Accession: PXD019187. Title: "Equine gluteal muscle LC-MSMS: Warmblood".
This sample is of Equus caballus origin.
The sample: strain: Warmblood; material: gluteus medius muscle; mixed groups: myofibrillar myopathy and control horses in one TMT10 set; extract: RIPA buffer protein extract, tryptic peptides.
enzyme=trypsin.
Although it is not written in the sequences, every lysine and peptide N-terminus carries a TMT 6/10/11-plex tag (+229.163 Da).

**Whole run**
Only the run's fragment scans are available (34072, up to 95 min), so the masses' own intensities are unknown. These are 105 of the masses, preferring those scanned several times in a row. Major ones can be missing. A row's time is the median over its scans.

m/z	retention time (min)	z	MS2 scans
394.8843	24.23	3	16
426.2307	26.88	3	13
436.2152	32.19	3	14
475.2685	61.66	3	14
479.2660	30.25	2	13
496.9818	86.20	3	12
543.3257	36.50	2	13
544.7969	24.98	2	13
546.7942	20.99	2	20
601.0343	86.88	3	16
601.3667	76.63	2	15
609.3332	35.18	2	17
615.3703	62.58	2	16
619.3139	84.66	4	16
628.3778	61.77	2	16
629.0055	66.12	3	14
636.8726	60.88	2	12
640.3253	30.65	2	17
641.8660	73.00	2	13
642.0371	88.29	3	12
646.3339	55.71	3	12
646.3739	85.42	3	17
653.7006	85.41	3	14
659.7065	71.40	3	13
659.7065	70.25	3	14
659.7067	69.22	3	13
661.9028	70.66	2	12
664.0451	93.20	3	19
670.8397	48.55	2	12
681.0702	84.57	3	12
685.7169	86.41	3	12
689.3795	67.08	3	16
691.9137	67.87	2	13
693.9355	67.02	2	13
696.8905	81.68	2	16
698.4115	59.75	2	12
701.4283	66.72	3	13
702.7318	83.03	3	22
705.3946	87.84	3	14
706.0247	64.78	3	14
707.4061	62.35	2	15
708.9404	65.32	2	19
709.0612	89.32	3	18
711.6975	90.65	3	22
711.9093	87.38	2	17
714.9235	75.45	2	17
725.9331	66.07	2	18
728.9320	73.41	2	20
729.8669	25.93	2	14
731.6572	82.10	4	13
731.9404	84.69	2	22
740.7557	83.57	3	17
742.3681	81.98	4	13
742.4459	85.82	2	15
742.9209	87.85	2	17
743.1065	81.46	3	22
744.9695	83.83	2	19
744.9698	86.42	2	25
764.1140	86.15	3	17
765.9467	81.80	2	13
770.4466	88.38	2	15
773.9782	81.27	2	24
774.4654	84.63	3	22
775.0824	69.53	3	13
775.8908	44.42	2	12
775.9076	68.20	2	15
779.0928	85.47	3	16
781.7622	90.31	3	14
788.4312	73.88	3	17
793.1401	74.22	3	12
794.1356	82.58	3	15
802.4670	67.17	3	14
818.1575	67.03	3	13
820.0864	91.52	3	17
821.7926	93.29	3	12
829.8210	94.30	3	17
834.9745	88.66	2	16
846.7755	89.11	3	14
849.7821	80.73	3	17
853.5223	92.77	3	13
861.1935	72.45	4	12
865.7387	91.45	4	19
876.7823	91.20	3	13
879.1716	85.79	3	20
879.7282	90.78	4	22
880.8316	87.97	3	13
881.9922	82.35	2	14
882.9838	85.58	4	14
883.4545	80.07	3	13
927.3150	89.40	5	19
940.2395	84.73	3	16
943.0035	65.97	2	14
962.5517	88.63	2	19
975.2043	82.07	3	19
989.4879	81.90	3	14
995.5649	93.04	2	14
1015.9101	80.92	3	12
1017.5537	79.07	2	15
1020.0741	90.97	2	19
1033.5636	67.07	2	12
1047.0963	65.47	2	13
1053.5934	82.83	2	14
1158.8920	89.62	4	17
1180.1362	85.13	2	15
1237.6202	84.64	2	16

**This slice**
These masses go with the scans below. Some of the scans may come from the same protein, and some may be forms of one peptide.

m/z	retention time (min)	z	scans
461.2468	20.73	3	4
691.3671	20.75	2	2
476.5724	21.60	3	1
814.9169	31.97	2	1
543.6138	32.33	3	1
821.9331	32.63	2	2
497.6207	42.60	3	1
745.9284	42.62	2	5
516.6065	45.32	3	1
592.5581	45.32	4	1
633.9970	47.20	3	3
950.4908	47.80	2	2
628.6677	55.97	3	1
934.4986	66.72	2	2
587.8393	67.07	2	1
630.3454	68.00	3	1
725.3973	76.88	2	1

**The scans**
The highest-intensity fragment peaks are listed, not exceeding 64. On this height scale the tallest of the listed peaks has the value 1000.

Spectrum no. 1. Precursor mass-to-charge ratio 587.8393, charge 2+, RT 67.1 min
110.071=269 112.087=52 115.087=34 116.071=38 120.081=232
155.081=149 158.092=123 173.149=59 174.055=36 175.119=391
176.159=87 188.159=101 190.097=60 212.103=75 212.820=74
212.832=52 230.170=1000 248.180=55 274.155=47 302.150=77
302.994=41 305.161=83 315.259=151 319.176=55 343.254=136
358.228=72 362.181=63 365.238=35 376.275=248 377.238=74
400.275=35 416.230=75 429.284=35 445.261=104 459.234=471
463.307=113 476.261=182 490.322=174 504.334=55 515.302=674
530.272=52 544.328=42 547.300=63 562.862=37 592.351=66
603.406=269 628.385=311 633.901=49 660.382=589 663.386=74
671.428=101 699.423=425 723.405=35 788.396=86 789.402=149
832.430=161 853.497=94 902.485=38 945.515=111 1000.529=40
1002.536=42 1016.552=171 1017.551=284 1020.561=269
Identified fragments:
- 230.170: cleaved tag
- 515.302: b3
- 660.382: y6
- 459.234: y4-NH3
- 699.423: b5
- 175.119: y1
- 628.385: b4
- 120.081: immonium F
- 476.261: y4
- 832.430: y8
- 315.259: a1
- 155.081: internal PG
- 343.254: b1
- 158.092: y1-NH3
- 671.428: a5
- 853.497: b7
- 305.161: y2-NH3
- 302.150: internal PGF
- 362.181: y3-NH3
- 547.300: y5
- 112.087: immonium R-NH3
- 530.272: y5-NH3
- 274.155: y5++
- 400.275: b2
Sequences that fit:
  LGDLAPGFR [99%]
From: Perilipin-4 (PLIN4, A0A3Q2LFC7)

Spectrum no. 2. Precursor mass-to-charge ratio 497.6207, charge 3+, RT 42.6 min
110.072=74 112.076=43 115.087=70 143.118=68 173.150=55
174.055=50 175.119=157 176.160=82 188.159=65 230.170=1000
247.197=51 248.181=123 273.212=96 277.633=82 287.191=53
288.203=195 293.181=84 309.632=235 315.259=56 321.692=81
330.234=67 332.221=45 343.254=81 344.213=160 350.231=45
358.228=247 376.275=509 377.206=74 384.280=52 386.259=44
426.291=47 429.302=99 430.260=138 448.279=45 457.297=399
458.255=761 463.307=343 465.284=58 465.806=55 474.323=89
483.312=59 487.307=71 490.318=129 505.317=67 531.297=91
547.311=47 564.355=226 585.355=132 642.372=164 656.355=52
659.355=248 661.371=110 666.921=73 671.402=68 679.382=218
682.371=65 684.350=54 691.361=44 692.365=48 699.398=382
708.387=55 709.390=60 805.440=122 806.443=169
Identified fragments:
- 230.170: cleaved tag
- 376.275: y1
- 457.297: b3
- 699.398: b6
- 463.307: y2
- 358.228: b2
- 564.355: y3
- 679.382: y4
- 642.372: b5
- 585.355: b4
- 661.371: y4-H2O
- 429.302: a3
- 671.402: a6
- 330.234: a2
- 682.371: b6-NH3
- 287.191: b1
Sequences that fit:
  GAVQGGLDTSK [99%]
From: Perilipin-4 (PLIN4, A0A3Q2LFC7)

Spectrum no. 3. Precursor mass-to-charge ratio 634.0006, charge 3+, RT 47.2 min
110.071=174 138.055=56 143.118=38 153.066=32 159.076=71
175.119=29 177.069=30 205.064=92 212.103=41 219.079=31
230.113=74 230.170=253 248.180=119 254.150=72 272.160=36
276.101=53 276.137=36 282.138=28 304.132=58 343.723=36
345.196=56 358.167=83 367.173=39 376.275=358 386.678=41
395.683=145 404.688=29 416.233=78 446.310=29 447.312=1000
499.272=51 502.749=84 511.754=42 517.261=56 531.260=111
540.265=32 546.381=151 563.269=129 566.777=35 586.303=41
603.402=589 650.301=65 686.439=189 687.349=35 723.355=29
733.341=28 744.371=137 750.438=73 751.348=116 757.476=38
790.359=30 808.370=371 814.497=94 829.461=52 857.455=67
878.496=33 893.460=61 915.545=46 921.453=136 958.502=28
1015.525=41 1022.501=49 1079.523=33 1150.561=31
Identified fragments:
- 447.312: y2
- 603.402: y4
- 808.370: b6
- 376.275: y1
- 230.170: cleaved tag
- 686.439: y5-CH4SO
- 546.381: y3
- 744.371: b6-CH4SO
- 921.453: b7
- 563.269: b3
- 751.348: b5
- 814.497: y7-CH4SO
- 205.064: internal M[+15.9949]G
- 416.233: b2
- 230.113: internal TGA
- 750.438: y5
- 254.150: internal TGL-H2O
- 159.076: internal TG
- 857.455: b7-CH4SO
- 650.301: b4
- 893.460: a7
- 304.132: internal M[+15.9949]GV
- 345.196: b1
- 276.101: internal GAM[+15.9949]
- 499.272: b3-CH4SO
- 1022.501: b8
- 915.545: y8-CH4SO
- 212.103: internal TGA-H2O
- 1015.525: b9-CH4SO
- 586.303: b4-CH4SO
- 757.476: y6-CH4SO
- 272.160: internal TGL
- 687.349: b5-CH4SO
- 1079.523: b9
- 878.496: y7
- 1150.561: b10
- 219.079: internal AM[+15.9949]
- 790.359: b6-H2O
- 177.069: internal M[+15.9949]G-CO
- 723.355: a5
- 733.341: b5-H2O
- 958.502: b8-CH4SO
Sequences that fit:
  DAM[+15.9949]STGLTGAM[+15.9949]GVAK [99%]
From: Perilipin-4 (PLIN4, A0A3Q2LFC7)

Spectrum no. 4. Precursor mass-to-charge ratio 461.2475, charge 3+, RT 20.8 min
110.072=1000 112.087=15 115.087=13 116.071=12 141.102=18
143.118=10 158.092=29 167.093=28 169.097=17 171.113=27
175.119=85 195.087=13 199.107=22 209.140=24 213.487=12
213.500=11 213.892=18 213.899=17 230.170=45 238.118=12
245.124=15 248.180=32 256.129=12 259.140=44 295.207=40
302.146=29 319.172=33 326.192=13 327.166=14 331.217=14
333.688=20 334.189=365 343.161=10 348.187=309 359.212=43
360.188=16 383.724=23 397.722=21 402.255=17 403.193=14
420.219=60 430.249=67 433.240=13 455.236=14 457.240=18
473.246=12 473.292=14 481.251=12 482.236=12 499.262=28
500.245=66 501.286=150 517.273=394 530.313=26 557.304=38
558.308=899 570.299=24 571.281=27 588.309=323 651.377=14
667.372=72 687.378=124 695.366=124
Identified fragments:
- 110.072: immonium H
- 558.308: b4
- 517.273: y5
- 588.309: y6
- 348.187: b5++
- 501.286: b3
- 687.378: y7
- 695.366: b5
- 175.119: y1
- 667.372: a5
- 430.249: b2
- 500.245: y5-NH3
- 420.219: y4
- 230.170: cleaved tag
- 259.140: y5++
- 359.212: b1
- 319.172: y3
- 302.146: y3-NH3
- 158.092: y1-NH3
- 167.093: internal GH-CO
- 499.262: y5-H2O
- 571.281: y6-NH3
- 171.113: internal VA
- 530.313: a4
- 570.299: y6-H2O
- 199.107: internal PT
- 397.722: b6++
- 141.102: internal AP-CO
- 169.097: internal AP
- 402.255: a2
- 245.124: y2-NH3
- 112.087: immonium R-NH3
- 403.193: y4-NH3
- 327.166: internal APTG
- 473.292: a3
- 331.217: a1
- 195.087: internal GH
- 433.240: b7++
- 238.118: internal PTG-H2O
- 256.129: internal PTG
- 143.118: internal VA-CO
- 343.161: internal PTGS
Sequences that fit:
  EAAGHVAPTGSR [99%]
From: Perilipin-4 (PLIN4, A0A3Q2LFC7)

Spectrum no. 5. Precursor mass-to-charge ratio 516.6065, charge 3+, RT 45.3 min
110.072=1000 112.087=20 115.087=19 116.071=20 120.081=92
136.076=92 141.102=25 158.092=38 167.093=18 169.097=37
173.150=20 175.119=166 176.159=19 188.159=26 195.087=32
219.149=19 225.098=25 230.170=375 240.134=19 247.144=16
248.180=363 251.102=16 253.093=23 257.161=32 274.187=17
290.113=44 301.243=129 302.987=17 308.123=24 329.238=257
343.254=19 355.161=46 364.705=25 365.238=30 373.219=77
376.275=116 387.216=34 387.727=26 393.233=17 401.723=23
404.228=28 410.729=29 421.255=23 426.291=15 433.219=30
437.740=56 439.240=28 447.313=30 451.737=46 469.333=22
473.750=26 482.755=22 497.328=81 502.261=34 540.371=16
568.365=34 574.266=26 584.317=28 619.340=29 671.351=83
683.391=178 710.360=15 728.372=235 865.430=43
Identified fragments:
- 110.072: immonium H
- 230.170: cleaved tag
- 329.238: b1
- 728.372: y6
- 683.391: b5
- 175.119: y1
- 301.243: a1
- 136.076: immonium Y
- 120.081: immonium F
- 671.351: y5
- 497.328: b3
- 355.161: internal PAAD
- 290.113: internal GSY-H2O
- 865.430: y7
- 158.092: y1-NH3
- 169.097: internal PA
- 568.365: b4
- 195.087: internal HG
- 257.161: y2-NH3
- 433.219: y7++
- 410.729: b6++
- 439.240: b7++
- 584.317: y4
- 404.228: y3-NH3
- 473.750: b8-H2O++
- 225.098: internal DH-CO
- 141.102: internal PA-CO
- 308.123: internal GSY
- 421.255: y3
- 253.093: internal DH
- 401.723: b6-H2O++
- 482.755: b8++
- 469.333: a3
- 112.087: immonium R-NH3
- 219.149: internal FV-CO
- 240.134: internal PAA
- 167.093: internal HG-CO
- 274.187: y2
- 540.371: a4
- 251.102: internal SY
- 247.144: internal FV
- 426.291: b2
- 710.360: y6-H2O
Sequences that fit:
  VPAADHGSYFVR [99%]
From: Perilipin-4 (PLIN4, A0A3Q2LFC7)

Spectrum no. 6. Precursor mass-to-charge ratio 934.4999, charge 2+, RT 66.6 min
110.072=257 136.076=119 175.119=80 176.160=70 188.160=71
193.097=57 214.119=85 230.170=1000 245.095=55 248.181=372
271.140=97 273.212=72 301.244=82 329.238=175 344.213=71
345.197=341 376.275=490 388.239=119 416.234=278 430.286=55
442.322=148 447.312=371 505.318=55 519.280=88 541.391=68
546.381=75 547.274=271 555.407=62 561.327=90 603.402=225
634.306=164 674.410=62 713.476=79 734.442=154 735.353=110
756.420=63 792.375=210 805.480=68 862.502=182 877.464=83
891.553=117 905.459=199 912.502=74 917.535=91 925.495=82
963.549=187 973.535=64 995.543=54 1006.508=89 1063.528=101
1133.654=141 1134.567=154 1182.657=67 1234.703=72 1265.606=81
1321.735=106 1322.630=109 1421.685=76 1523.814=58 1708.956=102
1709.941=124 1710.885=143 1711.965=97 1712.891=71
Against scan 3, this peptide measures about 31.99 Da lighter. Recurring here: scan 3's b1, b2, y1, y2, y3 and y4.
Identified fragments:
- 230.170: cleaved tag
- 376.275: y1
- 447.312: y2
- 345.197: b1
- 416.234: b2
- 547.274: b3
- 603.402: y4
- 792.375: b6
- 905.459: b7
- 963.549: y8
- 862.502: y7
- 634.306: b4
- 1134.567: b10
- 734.442: y5
- 1133.654: y10
- 388.239: a2
- 735.353: b5
- 1322.630: b12
- 1321.735: y12
- 1063.528: b9
- 1006.508: b8
- 519.280: a3
- 877.464: a7
- 925.495: prec-H2O++
- 1265.606: b11
- 1421.685: b13
- 546.381: y3
- 1234.703: y11
- 805.480: y6
- 1523.814: y14
- 430.286: y2-NH3
Sequences that fit:
  DAMSTGLTGAMGVAK [99%]
From: Perilipin-4 (PLIN4, A0A3Q2LFC7)

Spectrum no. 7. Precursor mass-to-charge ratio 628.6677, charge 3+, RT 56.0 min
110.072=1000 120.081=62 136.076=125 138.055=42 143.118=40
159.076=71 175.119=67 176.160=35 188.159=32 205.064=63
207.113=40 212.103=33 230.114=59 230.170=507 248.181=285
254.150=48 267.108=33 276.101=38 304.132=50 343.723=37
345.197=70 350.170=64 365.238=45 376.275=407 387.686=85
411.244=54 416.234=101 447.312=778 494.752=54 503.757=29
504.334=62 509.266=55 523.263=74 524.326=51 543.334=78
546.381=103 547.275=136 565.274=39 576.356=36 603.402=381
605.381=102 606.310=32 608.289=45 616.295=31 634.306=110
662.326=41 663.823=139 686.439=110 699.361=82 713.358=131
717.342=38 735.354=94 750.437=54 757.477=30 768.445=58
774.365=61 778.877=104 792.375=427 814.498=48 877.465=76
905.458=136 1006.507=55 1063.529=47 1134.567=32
Compared with scan 3, the neutral mass is about 16.00 Da lighter. Recurring here: scan 3's b1, b2, y1, y2, y3, y4 and y5. Shifted by that mass: that scan's b3 to 547.275, b4 to 634.306, b5 to 735.354, b6 to 792.375, b7 to 905.458.
Identified fragments:
- 447.312: y2
- 230.170: cleaved tag
- 792.375: b6
- 376.275: y1
- 603.402: y4
- 547.275: b3
- 905.458: b7
- 686.439: y5-CH4SO
- 634.306: b4
- 546.381: y3
- 416.234: b2
- 735.354: b5
- 877.465: a7
- 159.076: internal TG
- 345.197: b1
- 205.064: internal M[+15.9949]G
- 774.365: b6-H2O
- 230.114: internal TGA
- 1006.507: b8
- 411.244: y6++
- 750.437: y5
- 304.132: internal M[+15.9949]GV
- 814.498: y7-CH4SO
- 1063.529: b9
- 276.101: internal GAM[+15.9949]
- 717.342: b5-H2O
- 212.103: internal TGA-H2O
- 606.310: a4
- 1134.567: b10
- 616.295: b4-H2O
- 757.477: y6-CH4SO
Sequences that fit:
  DAMSTGLTGAM[+15.9949]GVAK [99%]
From: Perilipin-4 (PLIN4, A0A3Q2LFC7)

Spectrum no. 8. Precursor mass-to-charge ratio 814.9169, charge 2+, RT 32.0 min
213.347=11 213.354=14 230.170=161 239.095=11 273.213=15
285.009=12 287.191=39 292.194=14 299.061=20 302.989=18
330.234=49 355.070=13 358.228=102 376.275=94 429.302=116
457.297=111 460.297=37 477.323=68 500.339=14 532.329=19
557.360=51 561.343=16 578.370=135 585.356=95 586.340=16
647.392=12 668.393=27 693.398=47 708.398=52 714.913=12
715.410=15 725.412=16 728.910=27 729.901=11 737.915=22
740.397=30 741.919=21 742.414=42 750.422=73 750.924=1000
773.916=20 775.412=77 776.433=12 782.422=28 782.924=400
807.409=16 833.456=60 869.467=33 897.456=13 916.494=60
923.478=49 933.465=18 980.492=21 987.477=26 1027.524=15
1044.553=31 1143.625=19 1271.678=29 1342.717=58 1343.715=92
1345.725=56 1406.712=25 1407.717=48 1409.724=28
Identified fragments:
- 782.924: prec-CH4SO++
- 230.170: cleaved tag
- 578.370: y3
- 429.302: a3
- 457.297: b3
- 358.228: b2
- 585.356: b4
- 376.275: y1
- 477.323: y2
- 833.456: y6-CH4SO
- 557.360: a4
- 330.234: a2
- 693.398: y4
- 287.191: b1
- 460.297: y2-NH3
- 668.393: b5-CH4SO
- 987.477: b8-CH4SO
- 980.492: y7-CH4SO
- 725.412: b6-CH4SO
- 561.343: y3-NH3
- 897.456: y6
- 776.433: y5-CH4SO
Sequences that fit:
  GAVQM[+15.9949]GM[+15.9949]DTTK [99%]
From: Perilipin-4 (PLIN4, A0A3Q2LFC7)

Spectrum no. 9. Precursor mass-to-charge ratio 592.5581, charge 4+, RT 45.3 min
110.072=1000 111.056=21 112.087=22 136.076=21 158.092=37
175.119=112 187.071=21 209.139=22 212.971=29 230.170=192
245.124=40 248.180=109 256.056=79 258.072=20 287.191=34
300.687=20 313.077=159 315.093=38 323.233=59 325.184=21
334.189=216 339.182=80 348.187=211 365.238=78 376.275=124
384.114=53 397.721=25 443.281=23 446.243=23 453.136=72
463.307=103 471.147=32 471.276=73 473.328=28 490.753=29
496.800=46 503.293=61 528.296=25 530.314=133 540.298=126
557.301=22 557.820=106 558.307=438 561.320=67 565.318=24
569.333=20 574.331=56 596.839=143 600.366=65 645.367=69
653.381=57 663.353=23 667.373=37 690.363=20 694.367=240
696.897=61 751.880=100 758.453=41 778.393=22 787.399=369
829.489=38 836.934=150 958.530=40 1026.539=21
Identified fragments:
- 110.072: immonium H
- 558.307: b4
- 787.399: y16++
- 694.367: y14++
- 348.187: b5++
- 230.170: cleaved tag
- 836.934: y17++
- 530.314: a4
- 540.298: b4-H2O
- 175.119: y1
- 557.820: y11++
- 751.880: y15++
- 339.182: b5-H2O++
- 471.276: b3
- 645.367: y7
- 503.293: y5
- 574.331: y6
- 758.453: y8
- 958.530: y10
- 245.124: y2-NH3
- 829.489: y9
- 158.092: y1-NH3
- 287.191: b1
- 490.753: b8++
- 397.721: b6++
- 443.281: a3
- 778.393: y16-H2O++
- 112.087: immonium R-NH3
- 557.301: y6-NH3
- 187.071: internal AD
Sequences that fit:
  GPSSHVADASDREALAAGALSR [99%]
From: Perilipin-4 (PLIN4, A0A3Q2LFC7)

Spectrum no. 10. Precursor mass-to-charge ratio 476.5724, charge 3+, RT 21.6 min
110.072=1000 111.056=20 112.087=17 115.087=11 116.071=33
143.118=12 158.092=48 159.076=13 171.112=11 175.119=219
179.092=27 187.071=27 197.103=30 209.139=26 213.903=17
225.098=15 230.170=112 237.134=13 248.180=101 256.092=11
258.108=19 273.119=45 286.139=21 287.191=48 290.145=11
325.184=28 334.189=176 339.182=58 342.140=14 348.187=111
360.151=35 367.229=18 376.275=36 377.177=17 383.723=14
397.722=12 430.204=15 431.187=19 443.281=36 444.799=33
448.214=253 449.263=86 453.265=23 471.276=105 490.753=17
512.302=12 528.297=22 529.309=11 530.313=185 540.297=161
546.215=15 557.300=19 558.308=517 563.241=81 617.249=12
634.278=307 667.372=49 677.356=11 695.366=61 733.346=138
Relative to scan 9, the neutral mass is about 939.51 Da lighter. Recurring here: that scan's b1, b3, b4, b5++, b6++, b8++ and y1.
Identified fragments:
- 110.072: immonium H
- 558.308: b4
- 634.278: y6
- 448.214: y4
- 175.119: y1
- 530.313: a4
- 540.297: b4-H2O
- 733.346: y7
- 230.170: cleaved tag
- 348.187: b5++
- 471.276: b3
- 563.241: y5
- 695.366: b5
- 339.182: b5-H2O++
- 667.372: a5
- 158.092: y1-NH3
- 287.191: b1
- 273.119: y2-NH3
- 443.281: a3
- 360.151: y3-NH3
- 197.103: internal SH-CO
- 187.071: internal AD
- 209.139: internal HV-CO
- 453.265: b3-H2O
- 286.139: internal VAD
- 258.108: internal ADA
- 431.187: y4-NH3
- 112.087: immonium R-NH3
- 377.177: y3
- 490.753: b8++
- 225.098: internal SH
- 430.204: y4-H2O
- 546.215: y5-NH3
- 159.076: internal AS
- 237.134: internal HV
- 143.118: internal VA-CO
- 397.722: b6++
- 617.249: y6-NH3
- 290.145: y2
- 171.112: internal VA
- 677.356: b5-H2O
Sequences that fit:
  GPSSHVADASDR [99%]
From: Perilipin-4 (PLIN4, A0A3Q2LFC7)

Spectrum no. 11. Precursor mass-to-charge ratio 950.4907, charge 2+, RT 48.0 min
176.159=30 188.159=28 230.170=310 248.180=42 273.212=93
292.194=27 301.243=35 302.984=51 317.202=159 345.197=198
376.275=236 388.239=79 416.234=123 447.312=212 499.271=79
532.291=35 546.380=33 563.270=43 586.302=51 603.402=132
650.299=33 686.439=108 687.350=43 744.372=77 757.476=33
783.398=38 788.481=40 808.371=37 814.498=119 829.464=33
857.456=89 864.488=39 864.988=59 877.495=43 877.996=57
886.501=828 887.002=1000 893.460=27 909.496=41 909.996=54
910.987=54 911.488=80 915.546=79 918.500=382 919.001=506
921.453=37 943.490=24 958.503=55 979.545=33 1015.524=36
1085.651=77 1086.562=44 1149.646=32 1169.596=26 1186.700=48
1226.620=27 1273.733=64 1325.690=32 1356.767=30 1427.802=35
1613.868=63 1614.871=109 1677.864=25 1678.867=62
The same neutral mass as scan 3, in a different charge state. Shared peaks include that scan's b3, b4, b6, b7, y1, y2, y3 and y4.
Identified fragments:
- 919.001: prec-CH4SO++ isotope
- 918.500: prec-CH4SO++
- 230.170: cleaved tag
- 376.275: y1
- 447.312: y2
- 345.197: b1
- 317.202: a1
- 603.402: y4
- 416.234: b2
- 814.498: y7-CH4SO
- 686.439: y5-CH4SO
- 857.456: b7-CH4SO
- 915.546: y8-CH4SO
- 388.239: a2
- 499.271: b3-CH4SO
- 1085.651: y10-CH4SO
- 744.372: b6-CH4SO
- 1273.733: y12-CH4SO
- 958.503: b8-CH4SO
- 586.302: b4-CH4SO
- 1186.700: y11-CH4SO
- 1086.562: b10-CH4SO
- 687.350: b5-CH4SO
- 563.270: b3
- 808.371: b6
- 921.453: b7
- 1015.524: b9-CH4SO
- 650.299: b4
- 757.476: y6-CH4SO
- 546.380: y3
- 979.545: y8
- 1149.646: y10
- 893.460: a7
Sequences that fit:
  DAM[+15.9949]STGLTGAM[+15.9949]GVAK [99%]
From: Perilipin-4 (PLIN4, A0A3Q2LFC7)

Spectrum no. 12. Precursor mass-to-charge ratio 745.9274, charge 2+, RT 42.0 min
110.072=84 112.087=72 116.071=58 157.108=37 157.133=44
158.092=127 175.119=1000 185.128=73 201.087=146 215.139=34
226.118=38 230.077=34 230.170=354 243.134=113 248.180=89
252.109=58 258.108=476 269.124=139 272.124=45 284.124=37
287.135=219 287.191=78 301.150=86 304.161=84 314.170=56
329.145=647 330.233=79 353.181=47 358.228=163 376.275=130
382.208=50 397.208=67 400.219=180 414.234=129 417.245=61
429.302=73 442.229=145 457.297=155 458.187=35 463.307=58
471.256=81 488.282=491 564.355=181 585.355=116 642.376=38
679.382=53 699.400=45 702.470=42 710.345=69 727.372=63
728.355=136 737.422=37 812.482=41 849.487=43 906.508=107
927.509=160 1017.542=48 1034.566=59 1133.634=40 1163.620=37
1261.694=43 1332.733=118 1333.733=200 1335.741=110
The same neutral mass as scan 2, at another charge. Recurring here: scan 2's b3, b4, b5, b6, y1, y2, y3 and y4.
Identified fragments:
- 230.170: cleaved tag
- 564.355: y3
- 358.228: b2
- 927.509: b8
- 457.297: b3
- 376.275: y1
- 585.355: b4
- 906.508: y7
- 330.233: a2
- 287.191: b1
- 429.302: a3
- 1034.566: y8
- 463.307: y2
- 679.382: y4
- 1017.542: y8-NH3
- 699.400: b6
- 849.487: y6
- 812.482: b7
- 1133.634: y9
- 642.376: b5
- 737.422: prec-NH3++
Sequences that fit:
  GAVQGGLDTSK [99%]
From: Perilipin-4 (PLIN4, A0A3Q2LFC7)

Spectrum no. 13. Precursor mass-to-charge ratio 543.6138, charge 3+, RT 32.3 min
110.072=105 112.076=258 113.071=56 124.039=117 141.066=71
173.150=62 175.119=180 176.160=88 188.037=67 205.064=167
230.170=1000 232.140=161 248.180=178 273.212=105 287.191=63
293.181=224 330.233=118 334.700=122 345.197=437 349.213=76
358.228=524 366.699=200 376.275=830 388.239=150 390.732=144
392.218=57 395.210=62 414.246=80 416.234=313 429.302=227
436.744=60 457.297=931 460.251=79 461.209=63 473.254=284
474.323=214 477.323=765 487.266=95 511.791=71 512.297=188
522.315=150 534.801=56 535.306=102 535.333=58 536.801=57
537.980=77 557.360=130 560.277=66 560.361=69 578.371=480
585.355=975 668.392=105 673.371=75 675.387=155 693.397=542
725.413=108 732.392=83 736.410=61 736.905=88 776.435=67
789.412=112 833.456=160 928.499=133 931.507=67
The same neutral mass as scan 8, in a different charge state and at about the same time. Recurring here: scan 8's b1, b2, b3, b4, y1, y2, y3 and y4.
Identified fragments:
- 230.170: cleaved tag
- 585.355: b4
- 457.297: b3
- 376.275: y1
- 477.323: y2
- 693.397: y4
- 358.228: b2
- 578.371: y3
- 429.302: a3
- 205.064: internal M[+15.9949]G
- 833.456: y6-CH4SO
- 675.387: y4-H2O
- 557.360: a4
- 330.233: a2
- 789.412: b6
- 725.413: b6-CH4SO
- 668.392: b5-CH4SO
- 732.392: b5
- 560.361: y3-H2O
- 776.435: y5-CH4SO
- 287.191: b1
Sequences that fit:
  GAVQM[+15.9949]GM[+15.9949]DTTK [99%]
From: Perilipin-4 (PLIN4, A0A3Q2LFC7)

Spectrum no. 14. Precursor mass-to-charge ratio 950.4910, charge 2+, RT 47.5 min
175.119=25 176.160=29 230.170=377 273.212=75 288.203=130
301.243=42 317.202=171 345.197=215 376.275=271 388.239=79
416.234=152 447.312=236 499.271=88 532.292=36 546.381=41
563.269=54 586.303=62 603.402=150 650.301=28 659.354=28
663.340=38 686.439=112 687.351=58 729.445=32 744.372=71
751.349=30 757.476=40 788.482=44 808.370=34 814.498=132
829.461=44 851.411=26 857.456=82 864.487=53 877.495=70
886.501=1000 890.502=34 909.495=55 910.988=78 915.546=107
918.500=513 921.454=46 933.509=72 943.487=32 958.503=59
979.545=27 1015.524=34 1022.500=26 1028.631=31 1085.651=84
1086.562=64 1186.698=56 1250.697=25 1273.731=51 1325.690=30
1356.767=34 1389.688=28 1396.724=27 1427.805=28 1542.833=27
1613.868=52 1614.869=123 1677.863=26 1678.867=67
Same precursor as scan 11. The peaks in common include scan 11's b4, b6, b7, y1, y2, y3, y4 and y8.
Identified fragments:
- 918.500: prec-CH4SO++
- 230.170: cleaved tag
- 376.275: y1
- 447.312: y2
- 345.197: b1
- 317.202: a1
- 416.234: b2
- 603.402: y4
- 814.498: y7-CH4SO
- 686.439: y5-CH4SO
- 915.546: y8-CH4SO
- 499.271: b3-CH4SO
- 1085.651: y10-CH4SO
- 857.456: b7-CH4SO
- 388.239: a2
- 744.372: b6-CH4SO
- 1086.562: b10-CH4SO
- 586.303: b4-CH4SO
- 958.503: b8-CH4SO
- 687.351: b5-CH4SO
- 1186.698: y11-CH4SO
- 563.269: b3
- 1273.731: y12-CH4SO
- 921.454: b7
- 546.381: y3
- 757.476: y6-CH4SO
- 808.370: b6
- 1015.524: b9-CH4SO
- 1028.631: y9-CH4SO
- 751.349: b5
- 650.301: b4
- 1389.688: b13-CH4SO
- 979.545: y8
- 1022.500: b8
- 1250.697: y11
Sequences that fit:
  DAM[+15.9949]STGLTGAM[+15.9949]GVAK [99%]
From: Perilipin-4 (PLIN4, A0A3Q2LFC7)

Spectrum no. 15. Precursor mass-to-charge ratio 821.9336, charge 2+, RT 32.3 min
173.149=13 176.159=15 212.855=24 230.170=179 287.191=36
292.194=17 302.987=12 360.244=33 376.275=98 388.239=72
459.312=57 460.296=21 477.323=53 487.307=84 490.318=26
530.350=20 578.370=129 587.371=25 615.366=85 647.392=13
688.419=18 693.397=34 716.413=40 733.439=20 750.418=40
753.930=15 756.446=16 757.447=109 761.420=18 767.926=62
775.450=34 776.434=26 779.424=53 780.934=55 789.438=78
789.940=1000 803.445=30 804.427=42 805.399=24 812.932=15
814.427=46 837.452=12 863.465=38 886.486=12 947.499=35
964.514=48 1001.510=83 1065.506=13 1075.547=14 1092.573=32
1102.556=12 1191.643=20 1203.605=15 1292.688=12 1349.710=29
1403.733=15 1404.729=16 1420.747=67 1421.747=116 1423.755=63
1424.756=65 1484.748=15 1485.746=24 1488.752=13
Identified fragments:
- 789.940: prec-CH4SO++
- 230.170: cleaved tag
- 578.370: y3
- 376.275: y1
- 615.366: b4
- 487.307: b3
- 1001.510: b8-CH4SO
- 388.239: b2
- 459.312: a3
- 477.323: y2
- 964.514: y7-CH4SO
- 716.413: b5
- 863.465: y6-CH4SO
- 287.191: b1
- 693.397: y4
- 775.450: a6
- 360.244: a2
- 1092.573: y8-CH4SO
- 803.445: b6
- 776.434: y5-CH4SO
- 587.371: a4
- 460.296: y2-NH3
- 1191.643: y9-CH4SO
- 688.419: a5
- 812.932: prec-H2O++
- 1203.605: b10-CH4SO
- 1065.506: b8
- 886.486: b7-CH4SO
- 1292.688: y10-CH4SO
- 1102.556: b9-CH4SO
Sequences that fit:
  GTVQTSM[+15.9949]DTTK [99%]
From: Perilipin-4 (PLIN4, A0A3Q2LFC7)

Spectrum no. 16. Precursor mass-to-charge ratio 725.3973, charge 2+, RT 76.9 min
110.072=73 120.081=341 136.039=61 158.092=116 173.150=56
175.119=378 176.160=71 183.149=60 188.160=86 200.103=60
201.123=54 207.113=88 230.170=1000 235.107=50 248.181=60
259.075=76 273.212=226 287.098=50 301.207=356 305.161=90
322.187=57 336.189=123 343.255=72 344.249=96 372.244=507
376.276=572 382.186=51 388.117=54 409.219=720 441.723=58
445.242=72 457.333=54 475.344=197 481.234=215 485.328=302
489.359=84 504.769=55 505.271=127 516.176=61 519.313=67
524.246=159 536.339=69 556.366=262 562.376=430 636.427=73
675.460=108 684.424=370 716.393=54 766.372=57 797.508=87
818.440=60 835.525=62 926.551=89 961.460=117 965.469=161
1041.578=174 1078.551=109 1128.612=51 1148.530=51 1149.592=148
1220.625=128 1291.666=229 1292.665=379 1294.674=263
Identified fragments:
- 230.170: cleaved tag
- 409.219: y3
- 372.244: b2
- 175.119: y1
- 684.424: b5
- 301.207: b1
- 120.081: immonium F
- 485.328: b3
- 556.366: b4
- 273.212: a1
- 1041.578: b8
- 965.469: y8
- 524.246: y4
- 1149.592: y10
- 158.092: y1-NH3
- 1078.551: y9
- 344.249: a2
- 305.161: y2-NH3
- 926.551: b7
- 207.113: internal SF-CO
- 797.508: b6
- 200.103: internal AQ
- 766.372: y6
- 322.187: y2
- 457.333: a3
- 716.393: prec-H2O++
- 1128.612: b9
- 235.107: internal SF
Sequences that fit:
  AALAQLEDSFR [99%]
From: Perilipin-4 (PLIN4, A0A3Q2LFC7)

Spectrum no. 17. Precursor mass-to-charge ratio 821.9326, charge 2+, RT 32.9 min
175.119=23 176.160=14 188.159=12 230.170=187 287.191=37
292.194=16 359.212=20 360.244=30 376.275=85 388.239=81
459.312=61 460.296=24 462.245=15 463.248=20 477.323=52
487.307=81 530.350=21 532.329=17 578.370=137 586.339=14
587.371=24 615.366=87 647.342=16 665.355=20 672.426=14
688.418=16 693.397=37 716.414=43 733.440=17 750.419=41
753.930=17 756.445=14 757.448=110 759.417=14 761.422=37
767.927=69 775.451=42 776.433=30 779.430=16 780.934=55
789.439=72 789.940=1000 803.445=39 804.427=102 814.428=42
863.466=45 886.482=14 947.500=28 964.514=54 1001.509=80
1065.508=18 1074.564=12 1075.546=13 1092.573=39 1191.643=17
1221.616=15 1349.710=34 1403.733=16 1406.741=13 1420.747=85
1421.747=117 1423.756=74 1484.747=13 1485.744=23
Same precursor as scan 15. The peaks in common include scan 15's b4, b5, b6, b8, y1, y2, y3 and y4.
Identified fragments:
- 789.940: prec-CH4SO++
- 230.170: cleaved tag
- 578.370: y3
- 615.366: b4
- 376.275: y1
- 487.307: b3
- 388.239: b2
- 1001.509: b8-CH4SO
- 459.312: a3
- 964.514: y7-CH4SO
- 477.323: y2
- 863.466: y6-CH4SO
- 716.414: b5
- 775.451: a6
- 1092.573: y8-CH4SO
- 803.445: b6
- 693.397: y4
- 287.191: b1
- 360.244: a2
- 776.433: y5-CH4SO
- 460.296: y2-NH3
- 587.371: a4
- 1065.508: b8
- 1191.643: y9-CH4SO
- 688.418: a5
- 886.482: b7-CH4SO
Sequences that fit:
  GTVQTSM[+15.9949]DTTK [99%]
From: Perilipin-4 (PLIN4, A0A3Q2LFC7)

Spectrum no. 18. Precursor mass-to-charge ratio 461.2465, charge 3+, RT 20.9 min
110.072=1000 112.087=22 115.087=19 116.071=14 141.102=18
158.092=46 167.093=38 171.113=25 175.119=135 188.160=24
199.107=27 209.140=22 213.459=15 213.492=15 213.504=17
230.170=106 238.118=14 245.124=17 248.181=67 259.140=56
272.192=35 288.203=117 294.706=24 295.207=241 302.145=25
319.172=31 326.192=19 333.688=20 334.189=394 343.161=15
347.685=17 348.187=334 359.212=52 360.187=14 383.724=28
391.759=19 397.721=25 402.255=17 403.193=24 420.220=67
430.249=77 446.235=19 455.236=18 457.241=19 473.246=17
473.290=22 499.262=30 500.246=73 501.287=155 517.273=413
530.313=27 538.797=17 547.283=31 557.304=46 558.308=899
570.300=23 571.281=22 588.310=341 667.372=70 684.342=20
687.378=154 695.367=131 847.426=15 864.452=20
Same precursor as scan 4 and at about the same time. Recurring here: scan 4's b6++, y1, y3, y4, y5, y5++, y6 and y7.
Identified fragments:
- 110.072: immonium H
- 558.308: b4
- 517.273: y5
- 588.310: y6
- 348.187: b5++
- 501.287: b3
- 687.378: y7
- 175.119: y1
- 695.367: b5
- 230.170: cleaved tag
- 430.249: b2
- 500.246: y5-NH3
- 667.372: a5
- 420.220: y4
- 259.140: y5++
- 359.212: b1
- 158.092: y1-NH3
- 319.172: y3
- 499.262: y5-H2O
- 199.107: internal PT
- 530.313: a4
- 302.145: y3-NH3
- 397.721: b6++
- 171.113: internal VA
- 403.193: y4-NH3
- 570.300: y6-H2O
- 571.281: y6-NH3
- 473.290: a3
- 112.087: immonium R-NH3
- 402.255: a2
- 245.124: y2-NH3
- 343.161: internal PTGS
Sequences that fit:
  EAAGHVAPTGSR [99%]
From: Perilipin-4 (PLIN4, A0A3Q2LFC7)

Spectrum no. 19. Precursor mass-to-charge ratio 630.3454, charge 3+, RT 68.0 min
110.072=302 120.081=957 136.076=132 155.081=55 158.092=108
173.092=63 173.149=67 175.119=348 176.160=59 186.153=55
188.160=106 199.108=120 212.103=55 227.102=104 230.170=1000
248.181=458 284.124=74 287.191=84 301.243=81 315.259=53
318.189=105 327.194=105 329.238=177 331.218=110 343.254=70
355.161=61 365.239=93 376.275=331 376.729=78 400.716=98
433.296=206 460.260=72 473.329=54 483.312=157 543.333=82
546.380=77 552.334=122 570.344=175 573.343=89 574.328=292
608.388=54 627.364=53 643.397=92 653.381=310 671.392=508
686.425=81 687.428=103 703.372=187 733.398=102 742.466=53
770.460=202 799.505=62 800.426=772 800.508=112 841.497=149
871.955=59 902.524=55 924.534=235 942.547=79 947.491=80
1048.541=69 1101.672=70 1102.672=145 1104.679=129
Identified fragments:
- 230.170: cleaved tag
- 120.081: immonium F
- 800.426: y8
- 671.392: b5
- 175.119: y1
- 653.381: b5-H2O
- 574.328: y6
- 924.534: b8-H2O
- 770.460: b6
- 703.372: y7
- 570.344: b4
- 483.312: b3
- 841.497: b7
- 552.334: b4-H2O
- 199.108: internal PE-CO
- 158.092: y1-NH3
- 227.102: internal PE
- 400.716: y8++
- 643.397: a5
- 287.191: b1
- 947.491: y9
- 942.547: b8
- 284.124: internal PEG
- 1048.541: y10
- 173.092: internal AT
- 355.161: internal PEGA
- 155.081: internal AT-H2O
- 742.466: a6
Sequences that fit:
  GPVSTVATFPEGATLGR [99%]
From: Perilipin-4 (PLIN4, A0A3Q2LFC7)

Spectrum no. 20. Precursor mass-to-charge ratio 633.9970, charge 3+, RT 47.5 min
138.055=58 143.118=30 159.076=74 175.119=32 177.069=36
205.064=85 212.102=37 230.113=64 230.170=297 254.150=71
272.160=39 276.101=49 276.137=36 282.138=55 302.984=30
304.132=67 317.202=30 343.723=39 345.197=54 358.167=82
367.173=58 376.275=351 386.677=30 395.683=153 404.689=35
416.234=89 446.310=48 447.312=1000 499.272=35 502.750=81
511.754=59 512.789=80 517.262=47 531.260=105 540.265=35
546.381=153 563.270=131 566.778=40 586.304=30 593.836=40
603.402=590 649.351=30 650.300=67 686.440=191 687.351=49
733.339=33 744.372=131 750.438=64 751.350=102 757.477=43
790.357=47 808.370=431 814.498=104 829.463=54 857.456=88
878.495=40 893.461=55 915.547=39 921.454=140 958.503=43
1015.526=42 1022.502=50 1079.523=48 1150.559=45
Same neutral mass as scan 14, at another charge and at about the same time. The peaks in common include scan 14's b5, b6, b7, b8, y1, y2, y3 and y4.
Identified fragments:
- 447.312: y2
- 603.402: y4
- 808.370: b6
- 376.275: y1
- 230.170: cleaved tag
- 686.440: y5-CH4SO
- 546.381: y3
- 921.454: b7
- 744.372: b6-CH4SO
- 563.270: b3
- 814.498: y7-CH4SO
- 751.350: b5
- 416.234: b2
- 857.456: b7-CH4SO
- 205.064: internal M[+15.9949]G
- 159.076: internal TG
- 254.150: internal TGL-H2O
- 650.300: b4
- 304.132: internal M[+15.9949]GV
- 750.438: y5
- 230.113: internal TGA
- 893.461: a7
- 345.197: b1
- 1022.502: b8
- 687.351: b5-CH4SO
- 276.101: internal GAM[+15.9949]
- 1079.523: b9
- 790.357: b6-H2O
- 1150.559: b10
- 958.503: b8-CH4SO
- 757.477: y6-CH4SO
- 1015.526: b9-CH4SO
- 878.495: y7
- 915.547: y8-CH4SO
- 272.160: internal TGL
- 212.102: internal TGA-H2O
- 177.069: internal M[+15.9949]G-CO
- 499.272: b3-CH4SO
- 733.339: b5-H2O
- 586.304: b4-CH4SO
- 317.202: a1
Sequences that fit:
  DAM[+15.9949]STGLTGAM[+15.9949]GVAK [99%]
From: Perilipin-4 (PLIN4, A0A3Q2LFC7)

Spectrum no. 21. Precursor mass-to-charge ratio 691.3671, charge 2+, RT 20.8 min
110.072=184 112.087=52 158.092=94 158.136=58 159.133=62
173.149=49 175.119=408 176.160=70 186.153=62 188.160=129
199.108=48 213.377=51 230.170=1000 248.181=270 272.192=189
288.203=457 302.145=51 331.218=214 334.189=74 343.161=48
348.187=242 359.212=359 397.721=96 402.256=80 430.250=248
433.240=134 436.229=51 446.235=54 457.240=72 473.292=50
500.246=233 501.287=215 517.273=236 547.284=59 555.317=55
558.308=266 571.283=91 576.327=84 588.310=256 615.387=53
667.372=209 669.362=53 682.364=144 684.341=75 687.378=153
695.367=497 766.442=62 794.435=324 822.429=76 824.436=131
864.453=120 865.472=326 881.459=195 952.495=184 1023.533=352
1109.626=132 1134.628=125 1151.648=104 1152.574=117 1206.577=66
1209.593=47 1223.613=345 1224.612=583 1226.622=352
Same neutral mass as scan 4, in a different charge state and at about the same time. Shared peaks include scan 4's b4, b5, b6++, b7++, y1, y5, y6 and y7.
Identified fragments:
- 230.170: cleaved tag
- 695.367: b5
- 175.119: y1
- 359.212: b1
- 1023.533: y11
- 865.472: b7
- 794.435: b6
- 558.308: b4
- 588.310: y6
- 430.250: b2
- 517.273: y5
- 500.246: y5-NH3
- 501.287: b3
- 331.218: a1
- 667.372: a5
- 881.459: y9
- 110.072: immonium H
- 952.495: y10
- 687.378: y7
- 682.364: prec-H2O++
- 433.240: b7++
- 824.436: y8
- 397.721: b6++
- 158.092: y1-NH3
- 571.283: y6-NH3
- 402.256: a2
- 766.442: a6
- 669.362: y7-H2O
- 112.087: immonium R-NH3
- 302.145: y3-NH3
- 473.292: a3
- 343.161: internal PTGS
- 199.108: internal PT
Sequences that fit:
  EAAGHVAPTGSR [99%]
From: Perilipin-4 (PLIN4, A0A3Q2LFC7)

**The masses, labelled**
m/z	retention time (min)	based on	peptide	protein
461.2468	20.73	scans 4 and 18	EAAGHVAPTGSR	PLIN4
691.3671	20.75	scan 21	EAAGHVAPTGSR	PLIN4
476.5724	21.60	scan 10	GPSSHVADASDR	PLIN4
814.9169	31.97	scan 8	GAVQM[+15.9949]GM[+15.9949]DTTK	PLIN4
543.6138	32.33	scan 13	GAVQM[+15.9949]GM[+15.9949]DTTK	PLIN4
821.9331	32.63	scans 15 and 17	GTVQTSM[+15.9949]DTTK	PLIN4
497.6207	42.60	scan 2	GAVQGGLDTSK	PLIN4
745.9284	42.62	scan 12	GAVQGGLDTSK	PLIN4
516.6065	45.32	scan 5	VPAADHGSYFVR	PLIN4
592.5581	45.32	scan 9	GPSSHVADASDREALAAGALSR	PLIN4
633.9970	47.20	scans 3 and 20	DAM[+15.9949]STGLTGAM[+15.9949]GVAK	PLIN4
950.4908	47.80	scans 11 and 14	DAM[+15.9949]STGLTGAM[+15.9949]GVAK	PLIN4
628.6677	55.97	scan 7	DAMSTGLTGAM[+15.9949]GVAK	PLIN4
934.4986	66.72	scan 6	DAMSTGLTGAMGVAK	PLIN4
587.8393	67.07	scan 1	LGDLAPGFR	PLIN4
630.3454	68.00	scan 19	GPVSTVATFPEGATLGR	PLIN4
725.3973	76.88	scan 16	AALAQLEDSFR	PLIN4

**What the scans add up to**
- Scans 1, 2, 3, 4, 5, 6, 7, 8, 9, 10, 11, 12, 13, 14, 15, 16, 17, 18, 19, 20 and 21: 11 peptides of Perilipin-4 (PLIN4, A0A3Q2LFC7). These scans cover residues 382-392, 400-414, 976-986, 1042-1052, 1147-1175, 1215-1235, 1255-1265 and 1283-1304 of its 1405 residues.